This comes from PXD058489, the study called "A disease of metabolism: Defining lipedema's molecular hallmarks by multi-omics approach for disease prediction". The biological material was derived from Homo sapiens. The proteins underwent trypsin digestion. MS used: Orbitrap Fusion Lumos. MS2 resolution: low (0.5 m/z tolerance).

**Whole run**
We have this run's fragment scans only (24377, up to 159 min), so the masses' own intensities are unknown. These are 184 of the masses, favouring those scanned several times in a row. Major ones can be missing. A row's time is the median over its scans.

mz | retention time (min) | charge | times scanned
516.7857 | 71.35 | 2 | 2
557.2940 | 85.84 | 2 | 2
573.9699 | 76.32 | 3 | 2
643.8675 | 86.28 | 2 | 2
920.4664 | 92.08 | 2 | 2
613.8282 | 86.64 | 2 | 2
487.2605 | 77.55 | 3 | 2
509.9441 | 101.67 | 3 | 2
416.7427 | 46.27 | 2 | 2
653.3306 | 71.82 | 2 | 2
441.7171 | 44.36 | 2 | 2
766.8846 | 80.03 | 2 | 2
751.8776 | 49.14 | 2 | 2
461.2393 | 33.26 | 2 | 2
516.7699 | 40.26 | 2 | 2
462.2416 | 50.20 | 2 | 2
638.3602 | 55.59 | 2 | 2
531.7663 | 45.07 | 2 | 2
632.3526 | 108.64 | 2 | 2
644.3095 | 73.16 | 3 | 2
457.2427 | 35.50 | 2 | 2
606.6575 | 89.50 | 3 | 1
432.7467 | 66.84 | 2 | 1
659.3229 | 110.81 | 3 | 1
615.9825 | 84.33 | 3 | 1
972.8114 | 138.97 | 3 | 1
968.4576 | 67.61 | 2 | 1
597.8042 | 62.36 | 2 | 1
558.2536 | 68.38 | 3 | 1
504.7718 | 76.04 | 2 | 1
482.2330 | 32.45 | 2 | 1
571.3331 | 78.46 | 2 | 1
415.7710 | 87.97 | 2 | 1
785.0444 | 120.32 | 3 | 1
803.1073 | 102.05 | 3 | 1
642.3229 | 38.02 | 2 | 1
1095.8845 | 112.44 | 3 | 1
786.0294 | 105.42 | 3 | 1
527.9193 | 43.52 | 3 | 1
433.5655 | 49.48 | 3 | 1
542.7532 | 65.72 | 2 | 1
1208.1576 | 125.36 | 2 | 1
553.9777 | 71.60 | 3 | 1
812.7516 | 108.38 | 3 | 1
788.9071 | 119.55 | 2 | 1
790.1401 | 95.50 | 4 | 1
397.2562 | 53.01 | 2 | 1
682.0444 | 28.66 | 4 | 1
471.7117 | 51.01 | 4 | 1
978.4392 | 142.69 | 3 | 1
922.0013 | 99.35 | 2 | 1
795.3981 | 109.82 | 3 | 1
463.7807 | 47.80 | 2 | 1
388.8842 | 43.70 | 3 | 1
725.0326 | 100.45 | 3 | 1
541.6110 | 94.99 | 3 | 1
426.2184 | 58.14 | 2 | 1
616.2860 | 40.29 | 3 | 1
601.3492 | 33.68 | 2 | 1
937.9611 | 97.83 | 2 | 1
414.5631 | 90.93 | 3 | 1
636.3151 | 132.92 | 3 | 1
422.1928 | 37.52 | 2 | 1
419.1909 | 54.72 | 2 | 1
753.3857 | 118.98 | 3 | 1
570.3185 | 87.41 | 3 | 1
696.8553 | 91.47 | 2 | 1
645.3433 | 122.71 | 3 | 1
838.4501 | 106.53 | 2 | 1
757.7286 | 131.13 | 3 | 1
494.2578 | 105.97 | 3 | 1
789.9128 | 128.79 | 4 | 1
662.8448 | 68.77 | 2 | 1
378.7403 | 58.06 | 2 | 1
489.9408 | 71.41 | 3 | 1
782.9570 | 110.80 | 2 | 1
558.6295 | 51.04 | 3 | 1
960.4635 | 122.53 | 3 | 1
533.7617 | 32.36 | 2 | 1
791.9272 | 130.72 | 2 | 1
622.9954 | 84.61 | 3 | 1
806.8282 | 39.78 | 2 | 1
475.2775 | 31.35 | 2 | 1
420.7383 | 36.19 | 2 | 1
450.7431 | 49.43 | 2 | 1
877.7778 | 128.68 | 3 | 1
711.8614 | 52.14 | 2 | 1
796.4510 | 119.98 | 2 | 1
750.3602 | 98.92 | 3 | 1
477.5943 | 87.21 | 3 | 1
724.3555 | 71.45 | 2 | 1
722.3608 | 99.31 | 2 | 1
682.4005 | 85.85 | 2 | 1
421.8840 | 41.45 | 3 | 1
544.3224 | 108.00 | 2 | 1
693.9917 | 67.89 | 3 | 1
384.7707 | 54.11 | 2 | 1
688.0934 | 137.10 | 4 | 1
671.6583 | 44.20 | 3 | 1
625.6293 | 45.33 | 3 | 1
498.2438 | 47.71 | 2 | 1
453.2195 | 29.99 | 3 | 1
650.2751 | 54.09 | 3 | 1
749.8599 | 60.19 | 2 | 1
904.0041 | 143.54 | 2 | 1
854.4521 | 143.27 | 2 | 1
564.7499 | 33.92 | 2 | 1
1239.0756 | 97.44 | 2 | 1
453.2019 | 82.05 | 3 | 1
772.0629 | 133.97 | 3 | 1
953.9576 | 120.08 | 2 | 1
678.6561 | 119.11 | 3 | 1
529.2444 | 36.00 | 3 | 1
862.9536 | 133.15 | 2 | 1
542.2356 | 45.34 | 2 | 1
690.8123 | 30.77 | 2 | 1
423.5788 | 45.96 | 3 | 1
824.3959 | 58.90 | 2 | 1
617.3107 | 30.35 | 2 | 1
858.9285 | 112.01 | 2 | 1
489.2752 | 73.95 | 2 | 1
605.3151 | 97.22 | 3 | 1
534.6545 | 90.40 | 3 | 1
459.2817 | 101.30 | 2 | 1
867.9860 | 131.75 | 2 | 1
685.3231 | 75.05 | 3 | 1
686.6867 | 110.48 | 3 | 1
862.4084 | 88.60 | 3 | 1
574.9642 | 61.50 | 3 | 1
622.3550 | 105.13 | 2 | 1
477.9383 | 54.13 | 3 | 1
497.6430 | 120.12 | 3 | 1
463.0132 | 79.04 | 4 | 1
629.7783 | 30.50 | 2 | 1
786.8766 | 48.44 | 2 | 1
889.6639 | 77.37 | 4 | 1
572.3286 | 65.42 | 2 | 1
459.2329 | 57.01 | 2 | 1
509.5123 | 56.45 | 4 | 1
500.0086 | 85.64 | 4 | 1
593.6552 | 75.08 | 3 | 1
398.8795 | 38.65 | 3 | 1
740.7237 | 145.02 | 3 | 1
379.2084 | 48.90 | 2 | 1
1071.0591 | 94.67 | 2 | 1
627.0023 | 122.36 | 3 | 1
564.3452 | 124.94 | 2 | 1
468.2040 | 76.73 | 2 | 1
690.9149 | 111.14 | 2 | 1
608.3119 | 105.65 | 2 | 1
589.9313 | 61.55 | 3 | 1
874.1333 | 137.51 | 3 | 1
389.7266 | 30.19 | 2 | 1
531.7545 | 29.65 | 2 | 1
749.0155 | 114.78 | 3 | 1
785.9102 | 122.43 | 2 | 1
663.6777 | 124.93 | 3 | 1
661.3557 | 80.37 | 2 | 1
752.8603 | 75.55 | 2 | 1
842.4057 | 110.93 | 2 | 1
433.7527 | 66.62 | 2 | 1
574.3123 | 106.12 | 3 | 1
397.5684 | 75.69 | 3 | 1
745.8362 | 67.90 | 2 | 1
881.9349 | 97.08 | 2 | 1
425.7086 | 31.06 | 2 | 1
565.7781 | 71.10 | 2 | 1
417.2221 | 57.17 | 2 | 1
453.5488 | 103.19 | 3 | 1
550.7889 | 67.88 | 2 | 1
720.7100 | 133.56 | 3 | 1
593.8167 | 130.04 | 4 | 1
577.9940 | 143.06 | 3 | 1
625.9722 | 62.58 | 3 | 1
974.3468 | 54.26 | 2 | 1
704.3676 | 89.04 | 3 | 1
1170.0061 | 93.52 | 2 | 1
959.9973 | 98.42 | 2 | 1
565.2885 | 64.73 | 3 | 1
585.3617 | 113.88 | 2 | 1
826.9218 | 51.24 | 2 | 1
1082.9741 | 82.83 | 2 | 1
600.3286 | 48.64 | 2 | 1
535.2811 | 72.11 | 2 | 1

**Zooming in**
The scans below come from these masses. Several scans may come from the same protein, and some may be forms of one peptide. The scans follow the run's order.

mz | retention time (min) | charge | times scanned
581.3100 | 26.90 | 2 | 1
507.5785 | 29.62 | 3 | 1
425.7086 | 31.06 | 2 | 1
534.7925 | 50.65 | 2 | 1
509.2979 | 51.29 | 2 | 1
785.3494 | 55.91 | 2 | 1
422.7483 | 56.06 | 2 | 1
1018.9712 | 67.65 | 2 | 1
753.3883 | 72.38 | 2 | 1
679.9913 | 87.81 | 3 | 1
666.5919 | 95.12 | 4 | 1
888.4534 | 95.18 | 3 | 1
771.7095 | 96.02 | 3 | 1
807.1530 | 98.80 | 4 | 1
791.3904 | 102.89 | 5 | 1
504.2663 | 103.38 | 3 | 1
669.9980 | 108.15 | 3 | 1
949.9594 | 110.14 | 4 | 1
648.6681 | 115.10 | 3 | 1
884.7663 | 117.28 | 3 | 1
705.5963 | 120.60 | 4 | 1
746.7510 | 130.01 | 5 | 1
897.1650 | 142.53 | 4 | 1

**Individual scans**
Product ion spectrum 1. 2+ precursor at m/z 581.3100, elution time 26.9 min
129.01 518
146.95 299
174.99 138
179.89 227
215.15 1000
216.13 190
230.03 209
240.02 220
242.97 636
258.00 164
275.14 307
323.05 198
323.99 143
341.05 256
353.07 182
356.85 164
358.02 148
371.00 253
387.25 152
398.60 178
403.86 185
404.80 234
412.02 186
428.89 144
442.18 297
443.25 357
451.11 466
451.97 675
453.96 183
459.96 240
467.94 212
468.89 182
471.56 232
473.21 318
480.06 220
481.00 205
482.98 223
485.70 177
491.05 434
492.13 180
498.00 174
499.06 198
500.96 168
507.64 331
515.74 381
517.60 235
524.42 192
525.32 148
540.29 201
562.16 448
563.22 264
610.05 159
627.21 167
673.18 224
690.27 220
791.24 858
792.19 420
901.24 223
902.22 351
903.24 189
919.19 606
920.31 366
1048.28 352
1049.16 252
Interpretation: IEQTQASEKK
Confidence in the match: 0.99
Alternatives: -
Protein: Laminin subunit alpha-4 (LAMA4, Q16363)
Peak assignments: y1-H2O = 129.01 | y1 = 146.95 | b2 = 242.97 | y2-NH3 = 258.00 | y2 = 275.14 | b3-H2O = 353.07 | b3 = 371.00 | y4 = 491.05 | y4 13C = 492.13 | y5 = 562.16 | y6-NH3 = 673.18 | y6 = 690.27 | y7 = 791.24 | y7 13C = 792.19 | y8 = 919.19 | y8 13C = 920.31 | y9 = 1048.28 | y9 13C = 1049.16

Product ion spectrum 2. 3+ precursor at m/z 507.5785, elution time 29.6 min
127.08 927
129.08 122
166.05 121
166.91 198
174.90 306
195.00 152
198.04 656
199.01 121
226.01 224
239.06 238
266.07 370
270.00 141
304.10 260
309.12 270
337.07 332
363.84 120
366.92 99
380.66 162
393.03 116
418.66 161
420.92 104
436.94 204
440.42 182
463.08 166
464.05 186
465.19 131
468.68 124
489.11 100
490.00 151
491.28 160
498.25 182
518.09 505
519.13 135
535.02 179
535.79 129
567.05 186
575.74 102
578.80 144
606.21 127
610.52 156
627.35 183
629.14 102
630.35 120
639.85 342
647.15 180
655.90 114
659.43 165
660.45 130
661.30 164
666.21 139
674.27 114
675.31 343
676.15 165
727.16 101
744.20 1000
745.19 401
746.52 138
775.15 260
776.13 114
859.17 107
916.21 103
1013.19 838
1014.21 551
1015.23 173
Interpretation: unassigned

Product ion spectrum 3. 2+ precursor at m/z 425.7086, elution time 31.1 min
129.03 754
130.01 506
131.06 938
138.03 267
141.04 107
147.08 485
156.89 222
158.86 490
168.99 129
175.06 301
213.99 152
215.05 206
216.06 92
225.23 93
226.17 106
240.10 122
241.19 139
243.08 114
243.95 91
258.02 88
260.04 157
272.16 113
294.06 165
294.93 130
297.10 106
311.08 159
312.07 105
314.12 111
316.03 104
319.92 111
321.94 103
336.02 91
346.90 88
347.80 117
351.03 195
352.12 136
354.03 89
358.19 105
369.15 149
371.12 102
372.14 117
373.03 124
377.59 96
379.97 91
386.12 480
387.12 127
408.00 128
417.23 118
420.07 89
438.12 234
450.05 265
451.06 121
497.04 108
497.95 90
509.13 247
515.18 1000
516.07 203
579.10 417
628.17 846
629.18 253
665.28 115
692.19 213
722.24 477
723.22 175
Interpretation: QGGVASGM(ox)K
Confidence in the match: 0.98
Alternatives: -
Protein: Advillin (AVIL, O75366)
Peak assignments: y1-H2O = 129.03 | y1 = 147.08 | b2-NH3 = 168.99 | a3 = 215.05 | b3 = 243.08 | y2 = 294.06 | y3 = 351.03 | y4-H2O = 420.07 | y4 = 438.12 | y5 = 509.13 | y7 = 665.28 | y8 = 722.24 | y8 13C = 723.22

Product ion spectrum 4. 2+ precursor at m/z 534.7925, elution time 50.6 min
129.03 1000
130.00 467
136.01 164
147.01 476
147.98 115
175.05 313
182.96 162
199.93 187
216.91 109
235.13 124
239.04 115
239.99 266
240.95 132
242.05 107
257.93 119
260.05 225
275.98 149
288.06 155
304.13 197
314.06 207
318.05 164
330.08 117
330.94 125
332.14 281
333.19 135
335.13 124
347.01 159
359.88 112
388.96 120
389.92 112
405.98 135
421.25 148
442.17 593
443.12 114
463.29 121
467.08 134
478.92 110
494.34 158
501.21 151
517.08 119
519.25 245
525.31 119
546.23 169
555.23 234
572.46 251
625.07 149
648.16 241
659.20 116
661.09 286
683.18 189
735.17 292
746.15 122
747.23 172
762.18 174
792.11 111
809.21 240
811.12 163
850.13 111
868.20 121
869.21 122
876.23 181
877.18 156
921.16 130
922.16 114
Interpretation: KEYM(ox)GLAIK
Confidence in the match: 0.99
Alternatives: -
Protein: Laminin subunit alpha-4 (LAMA4, Q16363)
Peak assignments: y1-H2O = 129.03 | immonium Y = 136.01 | y1 = 147.01 | b2-H2O = 239.99 | b2 = 257.93 | y2 = 260.05 | y3-NH3 = 314.06 | y3 = 330.94 | b3 = 421.25 | y5 = 501.21 | b5 = 625.07 | y6 = 648.16 | b7 = 809.21 | y7 = 811.12

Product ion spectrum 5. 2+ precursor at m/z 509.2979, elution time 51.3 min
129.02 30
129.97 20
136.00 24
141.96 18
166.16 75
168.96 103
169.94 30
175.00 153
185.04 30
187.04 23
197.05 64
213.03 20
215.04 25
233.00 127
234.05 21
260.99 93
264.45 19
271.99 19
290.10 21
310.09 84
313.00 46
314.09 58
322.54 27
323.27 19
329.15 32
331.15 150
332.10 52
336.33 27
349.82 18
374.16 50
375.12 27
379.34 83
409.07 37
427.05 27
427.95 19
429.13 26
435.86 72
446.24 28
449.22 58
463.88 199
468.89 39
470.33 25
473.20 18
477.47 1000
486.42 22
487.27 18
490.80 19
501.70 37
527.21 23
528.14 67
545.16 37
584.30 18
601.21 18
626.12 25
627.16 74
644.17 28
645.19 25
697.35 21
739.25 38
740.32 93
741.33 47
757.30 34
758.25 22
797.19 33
Interpretation: M(ox)ILVVDRR
Confidence in the match: 0.99
Alternatives: -
Protein: Laminin subunit alpha-4 (LAMA4, Q16363)
Peak assignments: y1 = 175.00 | a2 = 233.00 | b2 = 260.99 | y2 = 331.15 | b3 = 374.16 | y6 2+ = 379.34 | y3-NH3 = 429.13 | y3 = 446.24 | b4 = 473.20 | y4-H2O = 527.21 | y4 = 545.16 | y6-NH3 = 740.32 | y6-NH3 13C = 741.33 | y6 = 757.30 | y6 13C = 758.25

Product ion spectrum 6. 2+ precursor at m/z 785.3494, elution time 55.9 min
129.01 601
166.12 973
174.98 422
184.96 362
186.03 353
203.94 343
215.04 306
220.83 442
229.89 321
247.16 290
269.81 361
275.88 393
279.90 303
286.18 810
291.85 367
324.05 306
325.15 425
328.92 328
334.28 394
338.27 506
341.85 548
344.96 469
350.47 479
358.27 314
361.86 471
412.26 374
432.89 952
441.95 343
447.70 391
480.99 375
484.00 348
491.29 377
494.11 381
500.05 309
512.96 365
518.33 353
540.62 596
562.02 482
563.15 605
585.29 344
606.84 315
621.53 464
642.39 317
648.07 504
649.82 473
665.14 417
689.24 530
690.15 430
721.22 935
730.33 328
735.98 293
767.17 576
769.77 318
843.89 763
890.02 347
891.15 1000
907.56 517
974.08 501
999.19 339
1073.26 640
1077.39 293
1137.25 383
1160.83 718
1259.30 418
Interpretation: VM(ox)DAVM(ox)SDGNLETR
Confidence in the match: 0.90
Alternatives: -
Protein: HEAT repeat-containing protein 5A (HEATR5A, Q86XA9)
Peak assignments: y1 = 174.98 | b2 = 247.16 | y2 = 275.88 | b3 = 361.86 | b4 = 432.89 | y6 = 689.24 | y13 2+ = 735.98 | y8 = 891.15 | y10 = 1137.25

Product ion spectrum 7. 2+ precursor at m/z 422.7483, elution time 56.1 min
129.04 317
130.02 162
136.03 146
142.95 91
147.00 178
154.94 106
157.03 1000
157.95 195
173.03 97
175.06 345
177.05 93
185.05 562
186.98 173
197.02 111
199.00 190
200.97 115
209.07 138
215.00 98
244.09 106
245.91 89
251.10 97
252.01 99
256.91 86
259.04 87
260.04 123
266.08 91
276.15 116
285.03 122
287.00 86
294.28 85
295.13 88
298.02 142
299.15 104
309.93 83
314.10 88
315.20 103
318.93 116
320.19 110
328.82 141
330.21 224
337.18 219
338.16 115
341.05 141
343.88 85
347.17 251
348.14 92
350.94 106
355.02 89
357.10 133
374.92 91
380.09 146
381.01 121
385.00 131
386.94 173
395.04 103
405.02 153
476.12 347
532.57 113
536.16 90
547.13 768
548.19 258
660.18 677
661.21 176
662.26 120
Interpretation: ALLAEATR
Confidence in the match: 0.99
Alternatives: -
Protein: KN motif and ankyrin repeat domain-containing protein 4 (KANK4, Q5T7N3)
Peak assignments: a2 = 157.03 | y1 = 175.06 | b2 = 185.05 | y2-NH3 = 259.04 | y2 = 276.15 | b3 = 298.02 | y3 = 347.17 | y4 = 476.12 | y5 = 547.13 | y5 13C = 548.19 | y6 = 660.18 | y6 13C = 661.21

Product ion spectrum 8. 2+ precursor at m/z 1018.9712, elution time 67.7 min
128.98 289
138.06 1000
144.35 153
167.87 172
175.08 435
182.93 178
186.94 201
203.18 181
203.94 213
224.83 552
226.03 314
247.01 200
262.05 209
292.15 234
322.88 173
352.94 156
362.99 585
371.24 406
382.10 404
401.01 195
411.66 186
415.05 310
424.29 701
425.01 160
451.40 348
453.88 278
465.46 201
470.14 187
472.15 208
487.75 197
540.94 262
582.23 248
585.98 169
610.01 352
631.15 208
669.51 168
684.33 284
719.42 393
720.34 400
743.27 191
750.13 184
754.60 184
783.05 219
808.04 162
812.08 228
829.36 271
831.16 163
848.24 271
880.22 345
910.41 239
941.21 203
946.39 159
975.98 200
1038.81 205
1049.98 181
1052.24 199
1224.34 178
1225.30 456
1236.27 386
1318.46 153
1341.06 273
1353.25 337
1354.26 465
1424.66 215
Interpretation: ELQAK(carb)AESSSDEAVADTSR
Confidence in the match: 0.90
Alternatives: -
Protein: Laminin subunit alpha-4 (LAMA4, Q16363)
Peak assignments: y1 = 175.08 | y2 = 262.05 | y3 = 362.99 | b3 = 371.24 | b4-H2O = 424.29 | b4-NH3 = 425.01 | b6 = 684.33 | y7 = 719.42 | y8 = 848.24 | y9-NH3 = 946.39 | y12 = 1224.34 | b12 = 1318.46 | y13 = 1353.25 | y14 = 1424.66

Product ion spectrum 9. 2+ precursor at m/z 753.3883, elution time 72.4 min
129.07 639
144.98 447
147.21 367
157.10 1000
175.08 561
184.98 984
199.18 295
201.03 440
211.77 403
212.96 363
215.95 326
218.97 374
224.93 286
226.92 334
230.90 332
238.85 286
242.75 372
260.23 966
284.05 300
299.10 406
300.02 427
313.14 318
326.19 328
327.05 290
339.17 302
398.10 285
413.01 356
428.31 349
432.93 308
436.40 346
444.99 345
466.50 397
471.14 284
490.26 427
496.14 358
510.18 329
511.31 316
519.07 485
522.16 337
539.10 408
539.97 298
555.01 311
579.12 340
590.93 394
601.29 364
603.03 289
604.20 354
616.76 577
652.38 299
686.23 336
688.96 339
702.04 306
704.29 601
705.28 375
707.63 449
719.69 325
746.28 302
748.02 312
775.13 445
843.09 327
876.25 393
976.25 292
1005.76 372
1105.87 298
Interpretation: ALTNTETATEVDIK
Confidence in the match: 0.99
Alternatives: -
Protein: Sterile alpha motif domain-containing protein 9-like (SAMD9L, Q8IVG5)
Peak assignments: y1-H2O = 129.07 | y1 = 147.21 | a2 = 157.10 | b2 = 184.98 | y2 = 260.23 | y5 = 603.03 | y12-H2O 2+ = 652.38 | y6 = 704.29 | y7 = 775.13 | y8 = 876.25

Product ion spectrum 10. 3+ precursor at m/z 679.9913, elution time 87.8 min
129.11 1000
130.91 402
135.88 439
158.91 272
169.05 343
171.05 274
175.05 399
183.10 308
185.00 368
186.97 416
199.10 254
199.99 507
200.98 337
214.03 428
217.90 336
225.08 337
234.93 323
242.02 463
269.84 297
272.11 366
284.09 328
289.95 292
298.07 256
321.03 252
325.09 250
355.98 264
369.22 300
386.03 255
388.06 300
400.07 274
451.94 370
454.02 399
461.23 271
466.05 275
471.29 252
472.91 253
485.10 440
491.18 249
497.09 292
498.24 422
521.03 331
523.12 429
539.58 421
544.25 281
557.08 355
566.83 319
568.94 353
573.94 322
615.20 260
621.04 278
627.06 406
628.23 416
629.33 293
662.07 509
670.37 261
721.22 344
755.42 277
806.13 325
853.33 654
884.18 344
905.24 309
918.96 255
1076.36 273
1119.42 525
Interpretation: IQVSM(ox)MFDGQSAVEVHSR as its M+1 isotope
Confidence in the match: 0.35
Alternatives: IQVSMM(ox)FDGQSAVEVHSR as its M+1 isotope (prob. 0.25); other (prob. 0.40)
Positional isomers that this scan does not fully resolve.
Protein: Laminin subunit alpha-4 (LAMA4, Q16363), if the peptide is right
Peak assignments (top candidate): b3 2+ = 171.05 | y1 = 175.05 | a2 = 214.03 | b2 = 242.02 | y4 = 498.24 | b11 2+ = 621.04 | b7 = 853.33

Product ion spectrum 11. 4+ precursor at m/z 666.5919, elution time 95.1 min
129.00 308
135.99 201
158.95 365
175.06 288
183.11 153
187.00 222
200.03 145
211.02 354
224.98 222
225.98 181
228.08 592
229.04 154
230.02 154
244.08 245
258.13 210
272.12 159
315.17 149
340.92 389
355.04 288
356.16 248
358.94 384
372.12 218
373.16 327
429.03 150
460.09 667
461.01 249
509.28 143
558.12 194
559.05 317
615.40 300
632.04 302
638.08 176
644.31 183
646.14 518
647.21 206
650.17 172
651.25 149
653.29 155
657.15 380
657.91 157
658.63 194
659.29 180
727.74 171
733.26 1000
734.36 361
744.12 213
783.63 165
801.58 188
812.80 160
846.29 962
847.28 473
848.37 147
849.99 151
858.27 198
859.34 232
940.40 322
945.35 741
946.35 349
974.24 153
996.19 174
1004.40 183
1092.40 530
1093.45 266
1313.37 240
Interpretation: VQSVDKQYNDGLSHFVISSVSPTR
Confidence in the match: 0.99
Alternatives: -
Protein: Laminin subunit alpha-4 (LAMA4, Q16363)
Peak assignments: immonium Y = 135.99 | y1 = 175.06 | y3 2+ = 187.00 | a2 = 200.03 | b2 = 228.08 | y3-H2O = 355.04 | y3 = 373.16 | y4 = 460.09 | y4 13C = 461.01 | y5 = 559.05 | y11 2+ = 615.40 | b17 3+ = 644.31 | y6 = 646.14 | y6 13C = 647.21 | b6 = 657.15 | y12 2+ = 658.63 | y7 = 733.26 | y7 13C = 734.36 | y14 2+ = 744.12 | y21 3+ = 783.63 | y15 2+ = 801.58 | y22 3+ = 812.80 | y8 = 846.29 | y8 13C = 847.28 | y16 2+ = 858.27 | y17 2+ = 940.40 | y9 = 945.35 | y9 13C = 946.35 | y18 2+ = 1004.40 | y10 = 1092.40 | y10 13C = 1093.45

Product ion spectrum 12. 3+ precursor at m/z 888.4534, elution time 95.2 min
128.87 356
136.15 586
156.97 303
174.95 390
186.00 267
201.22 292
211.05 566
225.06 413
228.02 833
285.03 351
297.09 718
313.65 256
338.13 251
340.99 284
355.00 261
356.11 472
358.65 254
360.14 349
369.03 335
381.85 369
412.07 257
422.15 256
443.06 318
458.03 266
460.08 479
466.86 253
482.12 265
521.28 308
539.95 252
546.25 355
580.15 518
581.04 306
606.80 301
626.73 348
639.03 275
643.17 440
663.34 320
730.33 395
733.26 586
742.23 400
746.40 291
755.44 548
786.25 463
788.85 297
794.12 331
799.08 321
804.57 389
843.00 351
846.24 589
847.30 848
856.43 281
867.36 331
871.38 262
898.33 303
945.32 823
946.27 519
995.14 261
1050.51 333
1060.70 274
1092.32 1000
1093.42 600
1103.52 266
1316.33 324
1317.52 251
Same neutral mass as scan 11, in a different charge state and at about the same time. Shared peaks include scan 11's b2, y1, y4, y7, y8, y9 and y10.
Interpretation: VQSVDKQYNDGLSHFVISSVSPTR
Confidence in the match: 0.90
Alternatives: -
Protein: Laminin subunit alpha-4 (LAMA4, Q16363)
Peak assignments: y1-H2O = 156.97 | y1 = 174.95 | b2 = 228.02 | y3-H2O = 355.00 | y4 = 460.08 | b16 3+ = 606.80 | y7 = 733.26 | b14 2+ = 786.25 | y8 = 846.24 | y9 = 945.32 | y9 13C = 946.27 | y10 = 1092.32 | y10 13C = 1093.42

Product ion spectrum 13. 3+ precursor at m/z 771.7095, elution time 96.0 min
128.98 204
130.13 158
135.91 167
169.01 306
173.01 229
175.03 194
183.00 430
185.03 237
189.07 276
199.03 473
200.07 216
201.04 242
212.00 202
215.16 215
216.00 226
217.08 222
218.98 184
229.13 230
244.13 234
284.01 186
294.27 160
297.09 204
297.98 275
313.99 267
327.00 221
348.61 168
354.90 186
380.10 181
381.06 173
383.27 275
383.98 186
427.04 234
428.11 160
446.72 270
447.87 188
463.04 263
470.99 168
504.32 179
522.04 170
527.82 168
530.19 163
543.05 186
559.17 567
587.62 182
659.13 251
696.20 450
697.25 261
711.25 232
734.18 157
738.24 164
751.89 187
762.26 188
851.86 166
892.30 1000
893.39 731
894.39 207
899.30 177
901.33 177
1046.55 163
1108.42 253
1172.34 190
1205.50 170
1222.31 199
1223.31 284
Interpretation: DTQGQTDVM(ox)VNTDPVHGLLTR
Confidence in the match: 0.90
Alternatives: -
Protein: KN motif and ankyrin repeat domain-containing protein 4 (KANK4, Q5T7N3)
Peak assignments: y1 = 175.03 | b2-H2O = 199.03 | b3-H2O = 327.00 | y6 2+ = 348.61 | b4-H2O = 383.98 | y8 2+ = 446.72 | y9 2+ = 504.32 | b5 = 530.19 | y5 = 559.17 | y6 = 696.20 | y6 13C = 697.25 | b13 2+ = 711.25 | y8 or y16 2+ = 892.30 | y10 = 1108.42 | b11 or y11-NH3 = 1205.50 | y11 = 1222.31

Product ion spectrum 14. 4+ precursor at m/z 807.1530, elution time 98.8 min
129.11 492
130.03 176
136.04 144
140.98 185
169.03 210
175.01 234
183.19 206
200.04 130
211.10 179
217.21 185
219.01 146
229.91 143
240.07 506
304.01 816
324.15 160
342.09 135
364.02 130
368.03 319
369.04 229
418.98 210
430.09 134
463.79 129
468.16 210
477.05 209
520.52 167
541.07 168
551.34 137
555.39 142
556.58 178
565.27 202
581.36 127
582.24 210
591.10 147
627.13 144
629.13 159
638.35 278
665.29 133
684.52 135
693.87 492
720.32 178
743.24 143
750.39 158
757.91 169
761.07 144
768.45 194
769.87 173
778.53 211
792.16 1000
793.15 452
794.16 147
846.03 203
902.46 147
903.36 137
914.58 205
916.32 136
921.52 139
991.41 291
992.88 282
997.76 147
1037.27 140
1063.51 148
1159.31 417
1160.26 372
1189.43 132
Interpretation: EKPLIQHPIDSQVAM(ox)SEFPAAQPLYDER
Confidence in the match: 0.99
Alternatives: -
Protein: Protein diaphanous homolog 2 (DIAPH2, O60879)
Peak assignments: immonium Y = 136.04 | y1 = 175.01 | b2-H2O = 240.07 | y2 = 304.01 | y3 = 418.98 | b4 = 468.16 | b5 = 581.36 | y4 = 582.24 | b12 2+ = 693.87 | b13 2+ = 743.24 | y6 = 792.16 | y6 13C = 793.15 | y8 = 991.41 | y10 = 1159.31 | y10 13C = 1160.26

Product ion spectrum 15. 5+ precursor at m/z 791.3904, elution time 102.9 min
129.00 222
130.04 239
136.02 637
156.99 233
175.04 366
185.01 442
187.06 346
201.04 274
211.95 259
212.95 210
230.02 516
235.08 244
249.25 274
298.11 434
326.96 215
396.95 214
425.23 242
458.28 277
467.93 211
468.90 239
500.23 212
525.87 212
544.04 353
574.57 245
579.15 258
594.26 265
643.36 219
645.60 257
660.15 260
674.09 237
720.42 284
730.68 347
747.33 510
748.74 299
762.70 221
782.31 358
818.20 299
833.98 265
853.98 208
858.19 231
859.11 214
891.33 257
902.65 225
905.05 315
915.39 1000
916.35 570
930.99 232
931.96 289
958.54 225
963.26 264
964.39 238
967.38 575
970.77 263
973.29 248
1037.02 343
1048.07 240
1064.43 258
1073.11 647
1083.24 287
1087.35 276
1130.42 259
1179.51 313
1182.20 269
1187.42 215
Interpretation: YLSDHSFLVSQGDREQAPNLVYM(ox)VTGNPASDEIKR
Confidence in the match: 0.90
Alternatives: -
Protein: von Willebrand factor (VWF, P04275)
Peak assignments: immonium Y = 136.02 | y1-H2O = 156.99 | y1 = 175.04 | y8 2+ = 458.28 | y10 2+ = 544.04 | y11 2+ = 594.26 | y5-NH3 = 643.36 | y5 = 660.15 | y18 3+ = 674.09 | y6 = 747.33 | y7 = 818.20 | y16 2+ = 905.05 | y8 = 915.39 | y8 13C = 916.35 | b16 2+ = 931.96 | b17-H2O 2+ or y26-H2O 3+ = 958.54 | b8 = 963.26 | b17 2+ = 967.38 | b19 2+ = 1073.11 | b21 2+ = 1179.51 | y11 = 1187.42

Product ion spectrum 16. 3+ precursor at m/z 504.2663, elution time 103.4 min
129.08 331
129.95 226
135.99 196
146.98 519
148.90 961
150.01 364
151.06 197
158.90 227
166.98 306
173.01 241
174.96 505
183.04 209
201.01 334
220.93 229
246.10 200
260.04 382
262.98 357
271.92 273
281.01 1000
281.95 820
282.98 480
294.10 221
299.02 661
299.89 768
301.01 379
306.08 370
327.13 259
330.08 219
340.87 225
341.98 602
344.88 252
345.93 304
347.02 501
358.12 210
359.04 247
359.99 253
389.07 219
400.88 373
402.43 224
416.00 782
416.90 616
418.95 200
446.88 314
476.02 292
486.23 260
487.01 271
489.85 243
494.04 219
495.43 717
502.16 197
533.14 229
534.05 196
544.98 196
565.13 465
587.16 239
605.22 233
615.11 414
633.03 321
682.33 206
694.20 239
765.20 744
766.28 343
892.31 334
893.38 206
Interpretation: none found

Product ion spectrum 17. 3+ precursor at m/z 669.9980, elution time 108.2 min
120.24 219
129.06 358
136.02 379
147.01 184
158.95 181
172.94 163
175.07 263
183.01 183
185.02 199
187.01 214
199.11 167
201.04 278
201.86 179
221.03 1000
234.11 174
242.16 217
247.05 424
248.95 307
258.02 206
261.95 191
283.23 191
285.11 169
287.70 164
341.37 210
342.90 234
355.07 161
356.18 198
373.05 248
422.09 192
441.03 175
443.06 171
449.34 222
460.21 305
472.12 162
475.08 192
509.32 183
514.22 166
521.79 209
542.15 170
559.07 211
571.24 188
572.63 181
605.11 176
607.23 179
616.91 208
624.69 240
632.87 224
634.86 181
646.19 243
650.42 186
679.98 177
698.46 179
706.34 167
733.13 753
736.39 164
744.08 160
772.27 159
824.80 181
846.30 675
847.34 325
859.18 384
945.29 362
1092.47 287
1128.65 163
Compared with scan 12, this peptide measures about 655.37 Da lighter. Shared peaks include scan 12's y1, y4, y7, y8, y9 and y10.
Interpretation: QYN(deam)DGLSHFVISSVSPTR
Confidence in the match: 0.75
Alternatives: Q(deam)YNDGLSHFVISSVSPTR (prob. 0.15)
Positional isomers that this scan does not fully resolve.
Protein: Laminin subunit alpha-4 (LAMA4, Q16363)
Peak assignments (top candidate): immonium Y = 136.02 | y1 = 175.07 | y3 2+ = 187.01 | y2-H2O = 258.02 | y3-H2O = 355.07 | y3 = 373.05 | y4-NH3 = 443.06 | y4 = 460.21 | y5-NH3 = 542.15 | y5 = 559.07 | y6 = 646.19 | y7 = 733.13 | y14 2+ = 744.08 | y8 = 846.30 | y8 13C = 847.34 | y16 2+ = 859.18 | y9 = 945.29 | y10 = 1092.47

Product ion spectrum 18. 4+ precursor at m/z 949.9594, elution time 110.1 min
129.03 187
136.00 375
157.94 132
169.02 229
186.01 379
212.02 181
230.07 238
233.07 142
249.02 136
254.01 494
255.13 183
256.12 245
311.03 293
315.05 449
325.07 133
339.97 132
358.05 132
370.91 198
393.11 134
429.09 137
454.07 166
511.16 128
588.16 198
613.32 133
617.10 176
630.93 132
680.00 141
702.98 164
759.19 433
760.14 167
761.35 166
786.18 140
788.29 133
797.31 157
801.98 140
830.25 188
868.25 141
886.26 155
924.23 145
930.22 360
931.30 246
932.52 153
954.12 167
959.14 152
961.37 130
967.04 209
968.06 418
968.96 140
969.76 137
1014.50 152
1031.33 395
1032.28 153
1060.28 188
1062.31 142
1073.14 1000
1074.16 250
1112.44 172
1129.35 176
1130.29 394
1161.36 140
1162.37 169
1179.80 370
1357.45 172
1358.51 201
Compared with scan 15, this peptide measures about 156.11 Da lighter. Recurring here: that scan's b19 2+. Shifted by that mass: scan 15's y8 to 759.19 (y7 here), y11 to 1031.33 (y10 here).
Interpretation: YLSDHSFLVSQGDREQAPNLVYM(ox)VTGNPASDEIK
Confidence in the match: 0.90
Alternatives: -
Protein: von Willebrand factor (VWF, P04275)
Peak assignments: y1-H2O = 129.03 | immonium Y = 136.00 | a2 = 249.02 | b6 = 702.98 | y7 = 759.19 | y7 13C = 760.14 | y9 = 930.22 | y9 13C = 931.30 | y18 2+ = 968.06 | y10 = 1031.33 | y10 13C = 1032.28 | b9 = 1062.31 | b19 2+ = 1073.14 | y11-H2O = 1112.44 | b20 2+ = 1129.35 | y11 = 1130.29 | b32 3+ = 1179.80

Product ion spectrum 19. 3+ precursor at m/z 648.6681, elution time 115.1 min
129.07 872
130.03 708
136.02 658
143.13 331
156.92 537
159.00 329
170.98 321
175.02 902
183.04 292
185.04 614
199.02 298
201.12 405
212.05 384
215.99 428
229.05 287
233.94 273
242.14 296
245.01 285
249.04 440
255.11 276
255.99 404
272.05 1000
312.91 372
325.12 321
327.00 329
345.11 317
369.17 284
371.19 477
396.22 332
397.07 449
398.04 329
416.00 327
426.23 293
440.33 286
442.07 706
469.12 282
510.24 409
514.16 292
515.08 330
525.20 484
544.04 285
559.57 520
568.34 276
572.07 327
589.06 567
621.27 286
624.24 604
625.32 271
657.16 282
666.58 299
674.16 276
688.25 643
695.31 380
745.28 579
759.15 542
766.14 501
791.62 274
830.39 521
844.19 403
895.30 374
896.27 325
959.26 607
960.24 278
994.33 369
Interpretation: GVNTEAVSQVEAAVM(ox)AVPR
Confidence in the match: 0.99
Alternatives: -
Protein: KN motif and ankyrin repeat domain-containing protein 1 (KANK1, Q14678)
Peak assignments: a2 = 129.07 | b2 = 156.92 | y1 = 175.02 | y2-NH3 = 255.11 | y2 = 272.05 | y3 = 371.19 | y4 = 442.07 | a6 = 544.04 | b6 = 572.07 | y5 = 589.06 | y6 = 688.25 | y7 = 759.15 | y8 = 830.39 | y9 = 959.26 | y9 13C = 960.24

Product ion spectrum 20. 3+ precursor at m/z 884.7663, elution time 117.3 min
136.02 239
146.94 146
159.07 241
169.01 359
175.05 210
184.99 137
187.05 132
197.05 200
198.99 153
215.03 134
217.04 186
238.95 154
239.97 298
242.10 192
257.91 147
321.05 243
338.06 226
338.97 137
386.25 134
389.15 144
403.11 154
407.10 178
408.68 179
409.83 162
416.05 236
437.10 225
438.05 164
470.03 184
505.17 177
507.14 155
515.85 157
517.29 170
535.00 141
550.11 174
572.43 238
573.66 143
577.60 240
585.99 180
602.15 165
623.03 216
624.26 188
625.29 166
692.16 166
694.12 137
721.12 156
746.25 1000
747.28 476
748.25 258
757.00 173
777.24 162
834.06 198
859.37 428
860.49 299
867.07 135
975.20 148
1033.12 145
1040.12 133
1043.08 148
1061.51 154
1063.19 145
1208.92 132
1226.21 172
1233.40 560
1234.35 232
Interpretation: AAASM(ox)GDTLSEQQLGDSDIPVIVYR
Confidence in the match: 0.90
Alternatives: -
Protein: Arf-GAP with Rho-GAP domain, ANK repeat and PH domain-containing protein 1 (ARAP1, Q96P48)
Peak assignments: immonium Y = 136.02 | y1 = 175.05 | y2-NH3 = 321.05 | y2 = 338.06 | y3 = 437.10 | b6 = 505.17 | y4 = 550.11 | b7-H2O = 602.15 | b8 = 721.12 | y6 = 746.25 | y6 13C = 747.28 | b9 = 834.06 | y7 = 859.37 | y7 13C = 860.49 | y9 = 1061.51 | y11 = 1233.40 | y11 13C = 1234.35

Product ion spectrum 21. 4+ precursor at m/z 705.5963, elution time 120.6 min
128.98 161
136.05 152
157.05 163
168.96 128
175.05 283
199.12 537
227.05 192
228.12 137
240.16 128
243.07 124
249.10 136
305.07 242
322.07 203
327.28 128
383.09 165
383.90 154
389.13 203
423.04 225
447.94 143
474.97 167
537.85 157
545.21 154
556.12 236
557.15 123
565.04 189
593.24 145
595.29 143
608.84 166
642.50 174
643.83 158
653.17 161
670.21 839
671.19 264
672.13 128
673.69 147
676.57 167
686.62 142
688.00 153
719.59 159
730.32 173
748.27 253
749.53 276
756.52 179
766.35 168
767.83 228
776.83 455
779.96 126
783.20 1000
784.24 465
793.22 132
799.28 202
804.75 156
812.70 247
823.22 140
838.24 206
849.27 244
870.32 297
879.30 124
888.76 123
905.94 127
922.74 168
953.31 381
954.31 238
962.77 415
Interpretation: LLLQHAM(ox)EHGSFDGADQGLLNSFFR
Confidence in the match: 0.99
Alternatives: -
Protein: Glycogenin-2 (GYG2, O15488)
Peak assignments: y1 = 175.05 | a2 = 199.12 | b2 = 227.05 | y2-NH3 = 305.07 | y2 = 322.07 | b9 2+ = 545.21 | y4 = 556.12 | y5-NH3 = 653.17 | y5 = 670.21 | y5 13C = 671.19 | b13 2+ = 748.27 | b14 2+ = 776.83 | y6 = 783.20 | y6 13C = 784.24 | b16 2+ = 870.32 | y8 = 953.31 | y8 13C = 954.31 | b18 2+ = 962.77

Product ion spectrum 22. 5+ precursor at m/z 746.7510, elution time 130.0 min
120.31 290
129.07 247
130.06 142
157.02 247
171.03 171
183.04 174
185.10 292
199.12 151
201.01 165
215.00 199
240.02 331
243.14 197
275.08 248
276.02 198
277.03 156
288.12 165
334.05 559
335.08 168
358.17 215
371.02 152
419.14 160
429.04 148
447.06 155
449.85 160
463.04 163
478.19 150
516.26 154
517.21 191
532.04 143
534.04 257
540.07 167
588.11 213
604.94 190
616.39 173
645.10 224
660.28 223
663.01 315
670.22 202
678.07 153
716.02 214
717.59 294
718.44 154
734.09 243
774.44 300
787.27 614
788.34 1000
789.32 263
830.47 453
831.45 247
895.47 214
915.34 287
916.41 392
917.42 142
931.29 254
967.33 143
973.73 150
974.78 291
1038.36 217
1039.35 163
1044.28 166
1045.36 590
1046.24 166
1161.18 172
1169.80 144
Interpretation: ADM(ox)EAEAPTFQALEDFSAELIDSGHHASPEIEKK
Confidence in the match: 0.99
Alternatives: -
Protein: Spectrin alpha chain, erythrocytic 1 (SPTA1, P02549)
Peak assignments: y2 = 275.08 | b3 = 334.05 | b4 = 463.04 | y4 = 517.21 | b5 = 534.04 | b6-H2O = 645.10 | y12 2+ = 660.28 | b6 = 663.01 | b7 = 734.09 | y14 2+ or y21-H2O 3+ = 774.44 | y7 = 830.47 | y7 13C = 831.45 | y16 2+ = 895.47 | y17 2+ = 931.29 | y26 3+ or b27 3+ = 967.33 | y18 2+ = 974.78 | y9 = 1038.36 | y9 13C = 1039.35 | y21 2+ = 1169.80

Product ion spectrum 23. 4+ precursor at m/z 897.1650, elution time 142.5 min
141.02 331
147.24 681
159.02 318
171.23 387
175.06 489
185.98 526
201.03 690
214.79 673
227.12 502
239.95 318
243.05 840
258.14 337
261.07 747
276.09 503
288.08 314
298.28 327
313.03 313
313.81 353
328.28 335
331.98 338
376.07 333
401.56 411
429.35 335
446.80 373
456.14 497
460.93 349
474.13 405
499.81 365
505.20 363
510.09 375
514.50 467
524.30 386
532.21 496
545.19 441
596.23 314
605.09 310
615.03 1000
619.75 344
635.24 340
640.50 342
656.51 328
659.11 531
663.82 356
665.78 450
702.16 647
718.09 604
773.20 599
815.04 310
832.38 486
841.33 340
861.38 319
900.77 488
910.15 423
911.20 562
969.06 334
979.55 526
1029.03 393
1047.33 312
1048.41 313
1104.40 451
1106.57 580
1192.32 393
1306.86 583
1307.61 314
Interpretation: ADMEAEAPTFQALEDFSAELIDSGHHASPEIEK
Confidence in the match: 0.99
Alternatives: -
Protein: Spectrin alpha chain, erythrocytic 1 (SPTA1, P02549)
Peak assignments: a2 = 159.02 | y2 = 276.09 | y5 = 615.03 | y18 3+ = 656.51 | y6 = 702.16 | b7 = 718.09 | y7 = 773.20 | b8 = 815.04 | y8 or y17 2+ = 910.15 | y9 = 1047.33 | y10 = 1104.40

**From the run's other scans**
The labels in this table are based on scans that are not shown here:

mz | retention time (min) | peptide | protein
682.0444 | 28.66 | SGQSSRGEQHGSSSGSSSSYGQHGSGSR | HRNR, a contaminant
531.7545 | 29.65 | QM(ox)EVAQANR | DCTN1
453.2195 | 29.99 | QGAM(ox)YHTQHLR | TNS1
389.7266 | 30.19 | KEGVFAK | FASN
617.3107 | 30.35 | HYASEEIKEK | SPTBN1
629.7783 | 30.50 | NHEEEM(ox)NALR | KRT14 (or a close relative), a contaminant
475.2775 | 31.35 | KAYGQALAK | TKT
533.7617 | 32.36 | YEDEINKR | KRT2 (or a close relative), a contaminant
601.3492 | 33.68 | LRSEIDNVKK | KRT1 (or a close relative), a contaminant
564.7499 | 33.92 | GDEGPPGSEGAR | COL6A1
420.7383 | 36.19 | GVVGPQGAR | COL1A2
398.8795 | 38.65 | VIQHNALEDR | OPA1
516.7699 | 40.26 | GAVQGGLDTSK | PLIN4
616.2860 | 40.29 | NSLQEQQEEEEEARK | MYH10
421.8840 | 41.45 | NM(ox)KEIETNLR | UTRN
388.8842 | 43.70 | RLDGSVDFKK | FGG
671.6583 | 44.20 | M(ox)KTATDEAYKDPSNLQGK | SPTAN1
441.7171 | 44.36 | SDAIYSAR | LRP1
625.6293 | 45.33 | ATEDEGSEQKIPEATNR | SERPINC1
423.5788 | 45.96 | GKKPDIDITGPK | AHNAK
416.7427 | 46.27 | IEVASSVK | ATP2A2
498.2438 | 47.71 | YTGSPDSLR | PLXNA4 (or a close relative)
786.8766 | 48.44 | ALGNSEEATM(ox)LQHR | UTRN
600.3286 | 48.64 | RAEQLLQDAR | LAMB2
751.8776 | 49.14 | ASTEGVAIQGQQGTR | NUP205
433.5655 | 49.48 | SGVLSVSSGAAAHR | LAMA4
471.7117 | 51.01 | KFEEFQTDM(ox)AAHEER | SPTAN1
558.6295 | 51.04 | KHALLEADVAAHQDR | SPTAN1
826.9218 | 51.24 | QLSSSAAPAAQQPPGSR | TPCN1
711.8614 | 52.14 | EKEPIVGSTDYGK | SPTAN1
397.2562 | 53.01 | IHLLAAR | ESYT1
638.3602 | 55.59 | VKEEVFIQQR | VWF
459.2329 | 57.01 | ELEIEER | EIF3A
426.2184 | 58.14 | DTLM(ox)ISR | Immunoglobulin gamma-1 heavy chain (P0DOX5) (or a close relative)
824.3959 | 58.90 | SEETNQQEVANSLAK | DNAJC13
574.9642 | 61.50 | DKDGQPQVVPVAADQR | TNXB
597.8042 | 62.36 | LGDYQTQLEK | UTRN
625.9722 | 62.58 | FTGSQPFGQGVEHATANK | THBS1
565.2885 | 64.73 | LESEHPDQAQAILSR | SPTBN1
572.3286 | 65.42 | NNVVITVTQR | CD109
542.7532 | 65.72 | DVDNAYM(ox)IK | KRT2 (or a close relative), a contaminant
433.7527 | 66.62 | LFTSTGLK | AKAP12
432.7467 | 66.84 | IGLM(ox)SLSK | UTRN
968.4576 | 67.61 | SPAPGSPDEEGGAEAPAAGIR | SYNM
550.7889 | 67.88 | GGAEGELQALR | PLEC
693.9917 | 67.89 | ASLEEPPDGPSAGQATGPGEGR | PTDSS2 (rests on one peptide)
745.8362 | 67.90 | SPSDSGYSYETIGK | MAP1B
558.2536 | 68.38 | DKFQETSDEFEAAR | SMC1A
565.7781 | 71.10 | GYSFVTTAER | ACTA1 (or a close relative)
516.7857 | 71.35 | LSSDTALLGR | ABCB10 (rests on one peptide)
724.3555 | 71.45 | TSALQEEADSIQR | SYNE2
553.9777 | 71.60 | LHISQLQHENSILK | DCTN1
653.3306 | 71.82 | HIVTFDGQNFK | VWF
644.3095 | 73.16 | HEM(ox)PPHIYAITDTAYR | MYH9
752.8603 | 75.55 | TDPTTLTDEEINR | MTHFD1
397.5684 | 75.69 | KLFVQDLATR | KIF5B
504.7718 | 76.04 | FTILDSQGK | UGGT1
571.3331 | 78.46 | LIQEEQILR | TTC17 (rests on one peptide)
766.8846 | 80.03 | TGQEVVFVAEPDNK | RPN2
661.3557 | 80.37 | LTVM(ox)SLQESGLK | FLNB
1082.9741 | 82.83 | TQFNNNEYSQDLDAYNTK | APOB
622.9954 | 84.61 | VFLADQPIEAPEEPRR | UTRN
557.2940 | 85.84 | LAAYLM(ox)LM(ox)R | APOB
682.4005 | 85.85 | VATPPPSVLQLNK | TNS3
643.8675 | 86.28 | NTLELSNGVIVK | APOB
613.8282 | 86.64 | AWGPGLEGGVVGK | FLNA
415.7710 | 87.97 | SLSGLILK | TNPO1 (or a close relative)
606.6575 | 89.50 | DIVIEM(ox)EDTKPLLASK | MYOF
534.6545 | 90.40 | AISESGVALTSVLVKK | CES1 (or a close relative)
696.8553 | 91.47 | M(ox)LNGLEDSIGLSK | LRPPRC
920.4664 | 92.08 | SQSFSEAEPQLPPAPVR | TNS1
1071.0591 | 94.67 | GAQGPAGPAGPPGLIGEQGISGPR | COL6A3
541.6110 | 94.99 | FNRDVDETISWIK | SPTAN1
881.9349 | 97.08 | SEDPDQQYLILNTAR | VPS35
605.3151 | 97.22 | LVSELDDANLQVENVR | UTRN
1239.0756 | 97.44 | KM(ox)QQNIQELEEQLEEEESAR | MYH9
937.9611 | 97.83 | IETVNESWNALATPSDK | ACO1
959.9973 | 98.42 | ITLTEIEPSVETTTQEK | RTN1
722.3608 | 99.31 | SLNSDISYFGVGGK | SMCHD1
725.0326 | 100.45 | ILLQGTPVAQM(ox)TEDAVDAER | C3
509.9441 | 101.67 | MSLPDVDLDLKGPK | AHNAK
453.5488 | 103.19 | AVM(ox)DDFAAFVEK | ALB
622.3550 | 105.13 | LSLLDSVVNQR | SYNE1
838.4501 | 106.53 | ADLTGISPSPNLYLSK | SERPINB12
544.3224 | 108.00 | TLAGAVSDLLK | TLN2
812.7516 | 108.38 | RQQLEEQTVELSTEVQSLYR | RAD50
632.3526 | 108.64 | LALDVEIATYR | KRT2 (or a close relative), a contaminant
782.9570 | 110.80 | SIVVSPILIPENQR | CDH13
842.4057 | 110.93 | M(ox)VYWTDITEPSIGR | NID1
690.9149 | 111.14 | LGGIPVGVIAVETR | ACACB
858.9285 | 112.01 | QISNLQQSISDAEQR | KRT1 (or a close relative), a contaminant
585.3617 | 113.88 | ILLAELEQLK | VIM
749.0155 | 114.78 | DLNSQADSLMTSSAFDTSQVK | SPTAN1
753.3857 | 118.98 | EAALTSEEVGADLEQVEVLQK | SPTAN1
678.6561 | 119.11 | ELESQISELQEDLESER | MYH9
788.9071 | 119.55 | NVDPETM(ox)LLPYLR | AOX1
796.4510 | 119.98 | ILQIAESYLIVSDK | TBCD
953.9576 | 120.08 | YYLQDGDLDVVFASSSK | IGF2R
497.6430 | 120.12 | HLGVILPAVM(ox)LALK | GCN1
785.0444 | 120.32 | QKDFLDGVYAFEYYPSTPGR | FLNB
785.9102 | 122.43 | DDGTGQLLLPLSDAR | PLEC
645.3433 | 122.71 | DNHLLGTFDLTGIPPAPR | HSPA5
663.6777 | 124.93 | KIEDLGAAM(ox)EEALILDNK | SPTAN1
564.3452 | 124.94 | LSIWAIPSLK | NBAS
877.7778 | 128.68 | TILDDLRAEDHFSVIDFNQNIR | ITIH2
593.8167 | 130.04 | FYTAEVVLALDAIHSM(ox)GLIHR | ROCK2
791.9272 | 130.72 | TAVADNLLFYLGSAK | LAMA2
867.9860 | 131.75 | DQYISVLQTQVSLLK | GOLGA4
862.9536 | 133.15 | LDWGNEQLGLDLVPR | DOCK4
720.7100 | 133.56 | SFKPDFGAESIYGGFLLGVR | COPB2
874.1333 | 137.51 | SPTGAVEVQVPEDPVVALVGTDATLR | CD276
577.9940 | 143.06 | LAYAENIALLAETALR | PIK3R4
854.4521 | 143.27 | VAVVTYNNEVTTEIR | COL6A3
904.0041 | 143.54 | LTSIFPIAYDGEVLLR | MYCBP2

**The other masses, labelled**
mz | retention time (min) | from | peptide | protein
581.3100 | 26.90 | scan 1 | IEQTQASEKK | LAMA4
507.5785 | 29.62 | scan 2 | unlabelled | -
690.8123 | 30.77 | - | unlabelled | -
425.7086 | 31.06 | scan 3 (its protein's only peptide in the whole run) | QGGVASGM(ox)K | AVIL (rests on one peptide)
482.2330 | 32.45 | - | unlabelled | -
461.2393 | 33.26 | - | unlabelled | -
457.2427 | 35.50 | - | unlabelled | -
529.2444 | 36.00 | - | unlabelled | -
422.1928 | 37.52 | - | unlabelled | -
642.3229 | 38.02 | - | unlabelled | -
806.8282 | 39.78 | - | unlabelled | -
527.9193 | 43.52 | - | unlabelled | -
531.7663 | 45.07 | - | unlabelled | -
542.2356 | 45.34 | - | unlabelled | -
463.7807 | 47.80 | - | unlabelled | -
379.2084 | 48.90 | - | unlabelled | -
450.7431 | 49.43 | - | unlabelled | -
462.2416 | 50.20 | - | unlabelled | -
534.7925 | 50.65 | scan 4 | KEYM(ox)GLAIK | LAMA4
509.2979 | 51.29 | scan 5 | M(ox)ILVVDRR | LAMA4
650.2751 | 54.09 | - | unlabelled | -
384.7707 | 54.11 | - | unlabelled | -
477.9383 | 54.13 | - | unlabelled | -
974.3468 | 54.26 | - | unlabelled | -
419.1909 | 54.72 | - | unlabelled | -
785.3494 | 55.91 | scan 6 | VM(ox)DAVM(ox)SDGNLETR | HEATR5A
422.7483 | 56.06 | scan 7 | ALLAEATR | KANK4
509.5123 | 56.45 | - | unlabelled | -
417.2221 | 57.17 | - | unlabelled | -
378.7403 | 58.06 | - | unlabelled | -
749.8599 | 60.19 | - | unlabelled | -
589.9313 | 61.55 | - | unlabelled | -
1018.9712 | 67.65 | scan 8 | ELQAK(carb)AESSSDEAVADTSR | LAMA4
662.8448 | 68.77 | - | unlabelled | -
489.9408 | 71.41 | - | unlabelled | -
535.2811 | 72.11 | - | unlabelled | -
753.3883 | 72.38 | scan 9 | ALTNTETATEVDIK | SAMD9L
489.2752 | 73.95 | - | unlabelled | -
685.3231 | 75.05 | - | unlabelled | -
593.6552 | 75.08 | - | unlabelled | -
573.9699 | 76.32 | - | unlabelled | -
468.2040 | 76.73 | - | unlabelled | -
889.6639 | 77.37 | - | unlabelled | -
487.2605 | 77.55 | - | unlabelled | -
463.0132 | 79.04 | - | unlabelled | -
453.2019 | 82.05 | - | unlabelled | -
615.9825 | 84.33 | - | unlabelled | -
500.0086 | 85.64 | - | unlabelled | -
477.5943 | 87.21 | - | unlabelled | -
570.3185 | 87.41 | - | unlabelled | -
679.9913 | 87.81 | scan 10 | IQVSM(ox)MFDGQSAVEVHSR as its M+1 isotope (only a guess) | LAMA4, if the peptide is right
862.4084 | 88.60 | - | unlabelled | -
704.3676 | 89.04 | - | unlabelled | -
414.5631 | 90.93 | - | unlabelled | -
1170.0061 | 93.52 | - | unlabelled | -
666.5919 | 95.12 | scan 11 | VQSVDKQYNDGLSHFVISSVSPTR | LAMA4
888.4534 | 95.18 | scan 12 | VQSVDKQYNDGLSHFVISSVSPTR | LAMA4
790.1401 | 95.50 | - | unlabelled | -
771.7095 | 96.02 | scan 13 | DTQGQTDVM(ox)VNTDPVHGLLTR | KANK4
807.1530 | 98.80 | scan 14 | EKPLIQHPIDSQVAM(ox)SEFPAAQPLYDER | DIAPH2
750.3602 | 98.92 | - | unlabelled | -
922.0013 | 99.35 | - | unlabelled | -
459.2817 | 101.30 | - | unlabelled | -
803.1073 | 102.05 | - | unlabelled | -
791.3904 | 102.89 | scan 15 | YLSDHSFLVSQGDREQAPNLVYM(ox)VTGNPASDEIKR | VWF
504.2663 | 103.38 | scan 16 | unlabelled | -
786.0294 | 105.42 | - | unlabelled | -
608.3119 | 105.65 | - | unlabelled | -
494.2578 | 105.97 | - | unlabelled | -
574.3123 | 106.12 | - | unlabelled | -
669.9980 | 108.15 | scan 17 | QYN(deam)DGLSHFVISSVSPTR (site uncertain) | LAMA4
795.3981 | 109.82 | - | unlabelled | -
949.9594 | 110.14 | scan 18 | YLSDHSFLVSQGDREQAPNLVYM(ox)VTGNPASDEIK | VWF
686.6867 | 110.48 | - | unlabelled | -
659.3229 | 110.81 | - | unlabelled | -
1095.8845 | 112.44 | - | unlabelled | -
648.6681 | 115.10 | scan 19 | GVNTEAVSQVEAAVM(ox)AVPR | KANK1
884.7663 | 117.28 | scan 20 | AAASM(ox)GDTLSEQQLGDSDIPVIVYR | ARAP1
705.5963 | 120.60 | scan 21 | LLLQHAM(ox)EHGSFDGADQGLLNSFFR | GYG2
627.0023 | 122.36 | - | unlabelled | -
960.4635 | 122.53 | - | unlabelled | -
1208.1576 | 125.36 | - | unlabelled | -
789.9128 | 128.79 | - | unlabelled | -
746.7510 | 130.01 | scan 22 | ADM(ox)EAEAPTFQALEDFSAELIDSGHHASPEIEKK | SPTA1
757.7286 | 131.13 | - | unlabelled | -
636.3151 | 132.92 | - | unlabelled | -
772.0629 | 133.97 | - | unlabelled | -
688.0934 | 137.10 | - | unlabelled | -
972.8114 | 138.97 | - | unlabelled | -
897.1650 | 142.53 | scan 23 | ADMEAEAPTFQALEDFSAELIDSGHHASPEIEK | SPTA1
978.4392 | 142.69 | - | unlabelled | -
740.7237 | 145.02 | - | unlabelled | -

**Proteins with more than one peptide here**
- Scans 1, 4, 5, 8, 11, 12 and 17: 6 peptides of Laminin subunit alpha-4 (LAMA4, Q16363). These scans cover residues 678-696, 892-900, 1149-1156, 1300-1323 and 1343-1352 of its 1823 residues. Scan 10 may belong here too.
- Scans 7 and 13: 2 peptides of KN motif and ankyrin repeat domain-containing protein 4 (KANK4, Q5T7N3). These scans cover residues 131-138 and 405-425 of its 995 residues.
- Scans 15 and 18: 2 peptides of von Willebrand factor (VWF, P04275). These scans cover residues 1584-1618 of its 2813 residues.
- Scans 22 and 23: 2 peptides of Spectrin alpha chain, erythrocytic 1 (SPTA1, P02549). These scans cover residues 1336-1369 of its 2419 residues.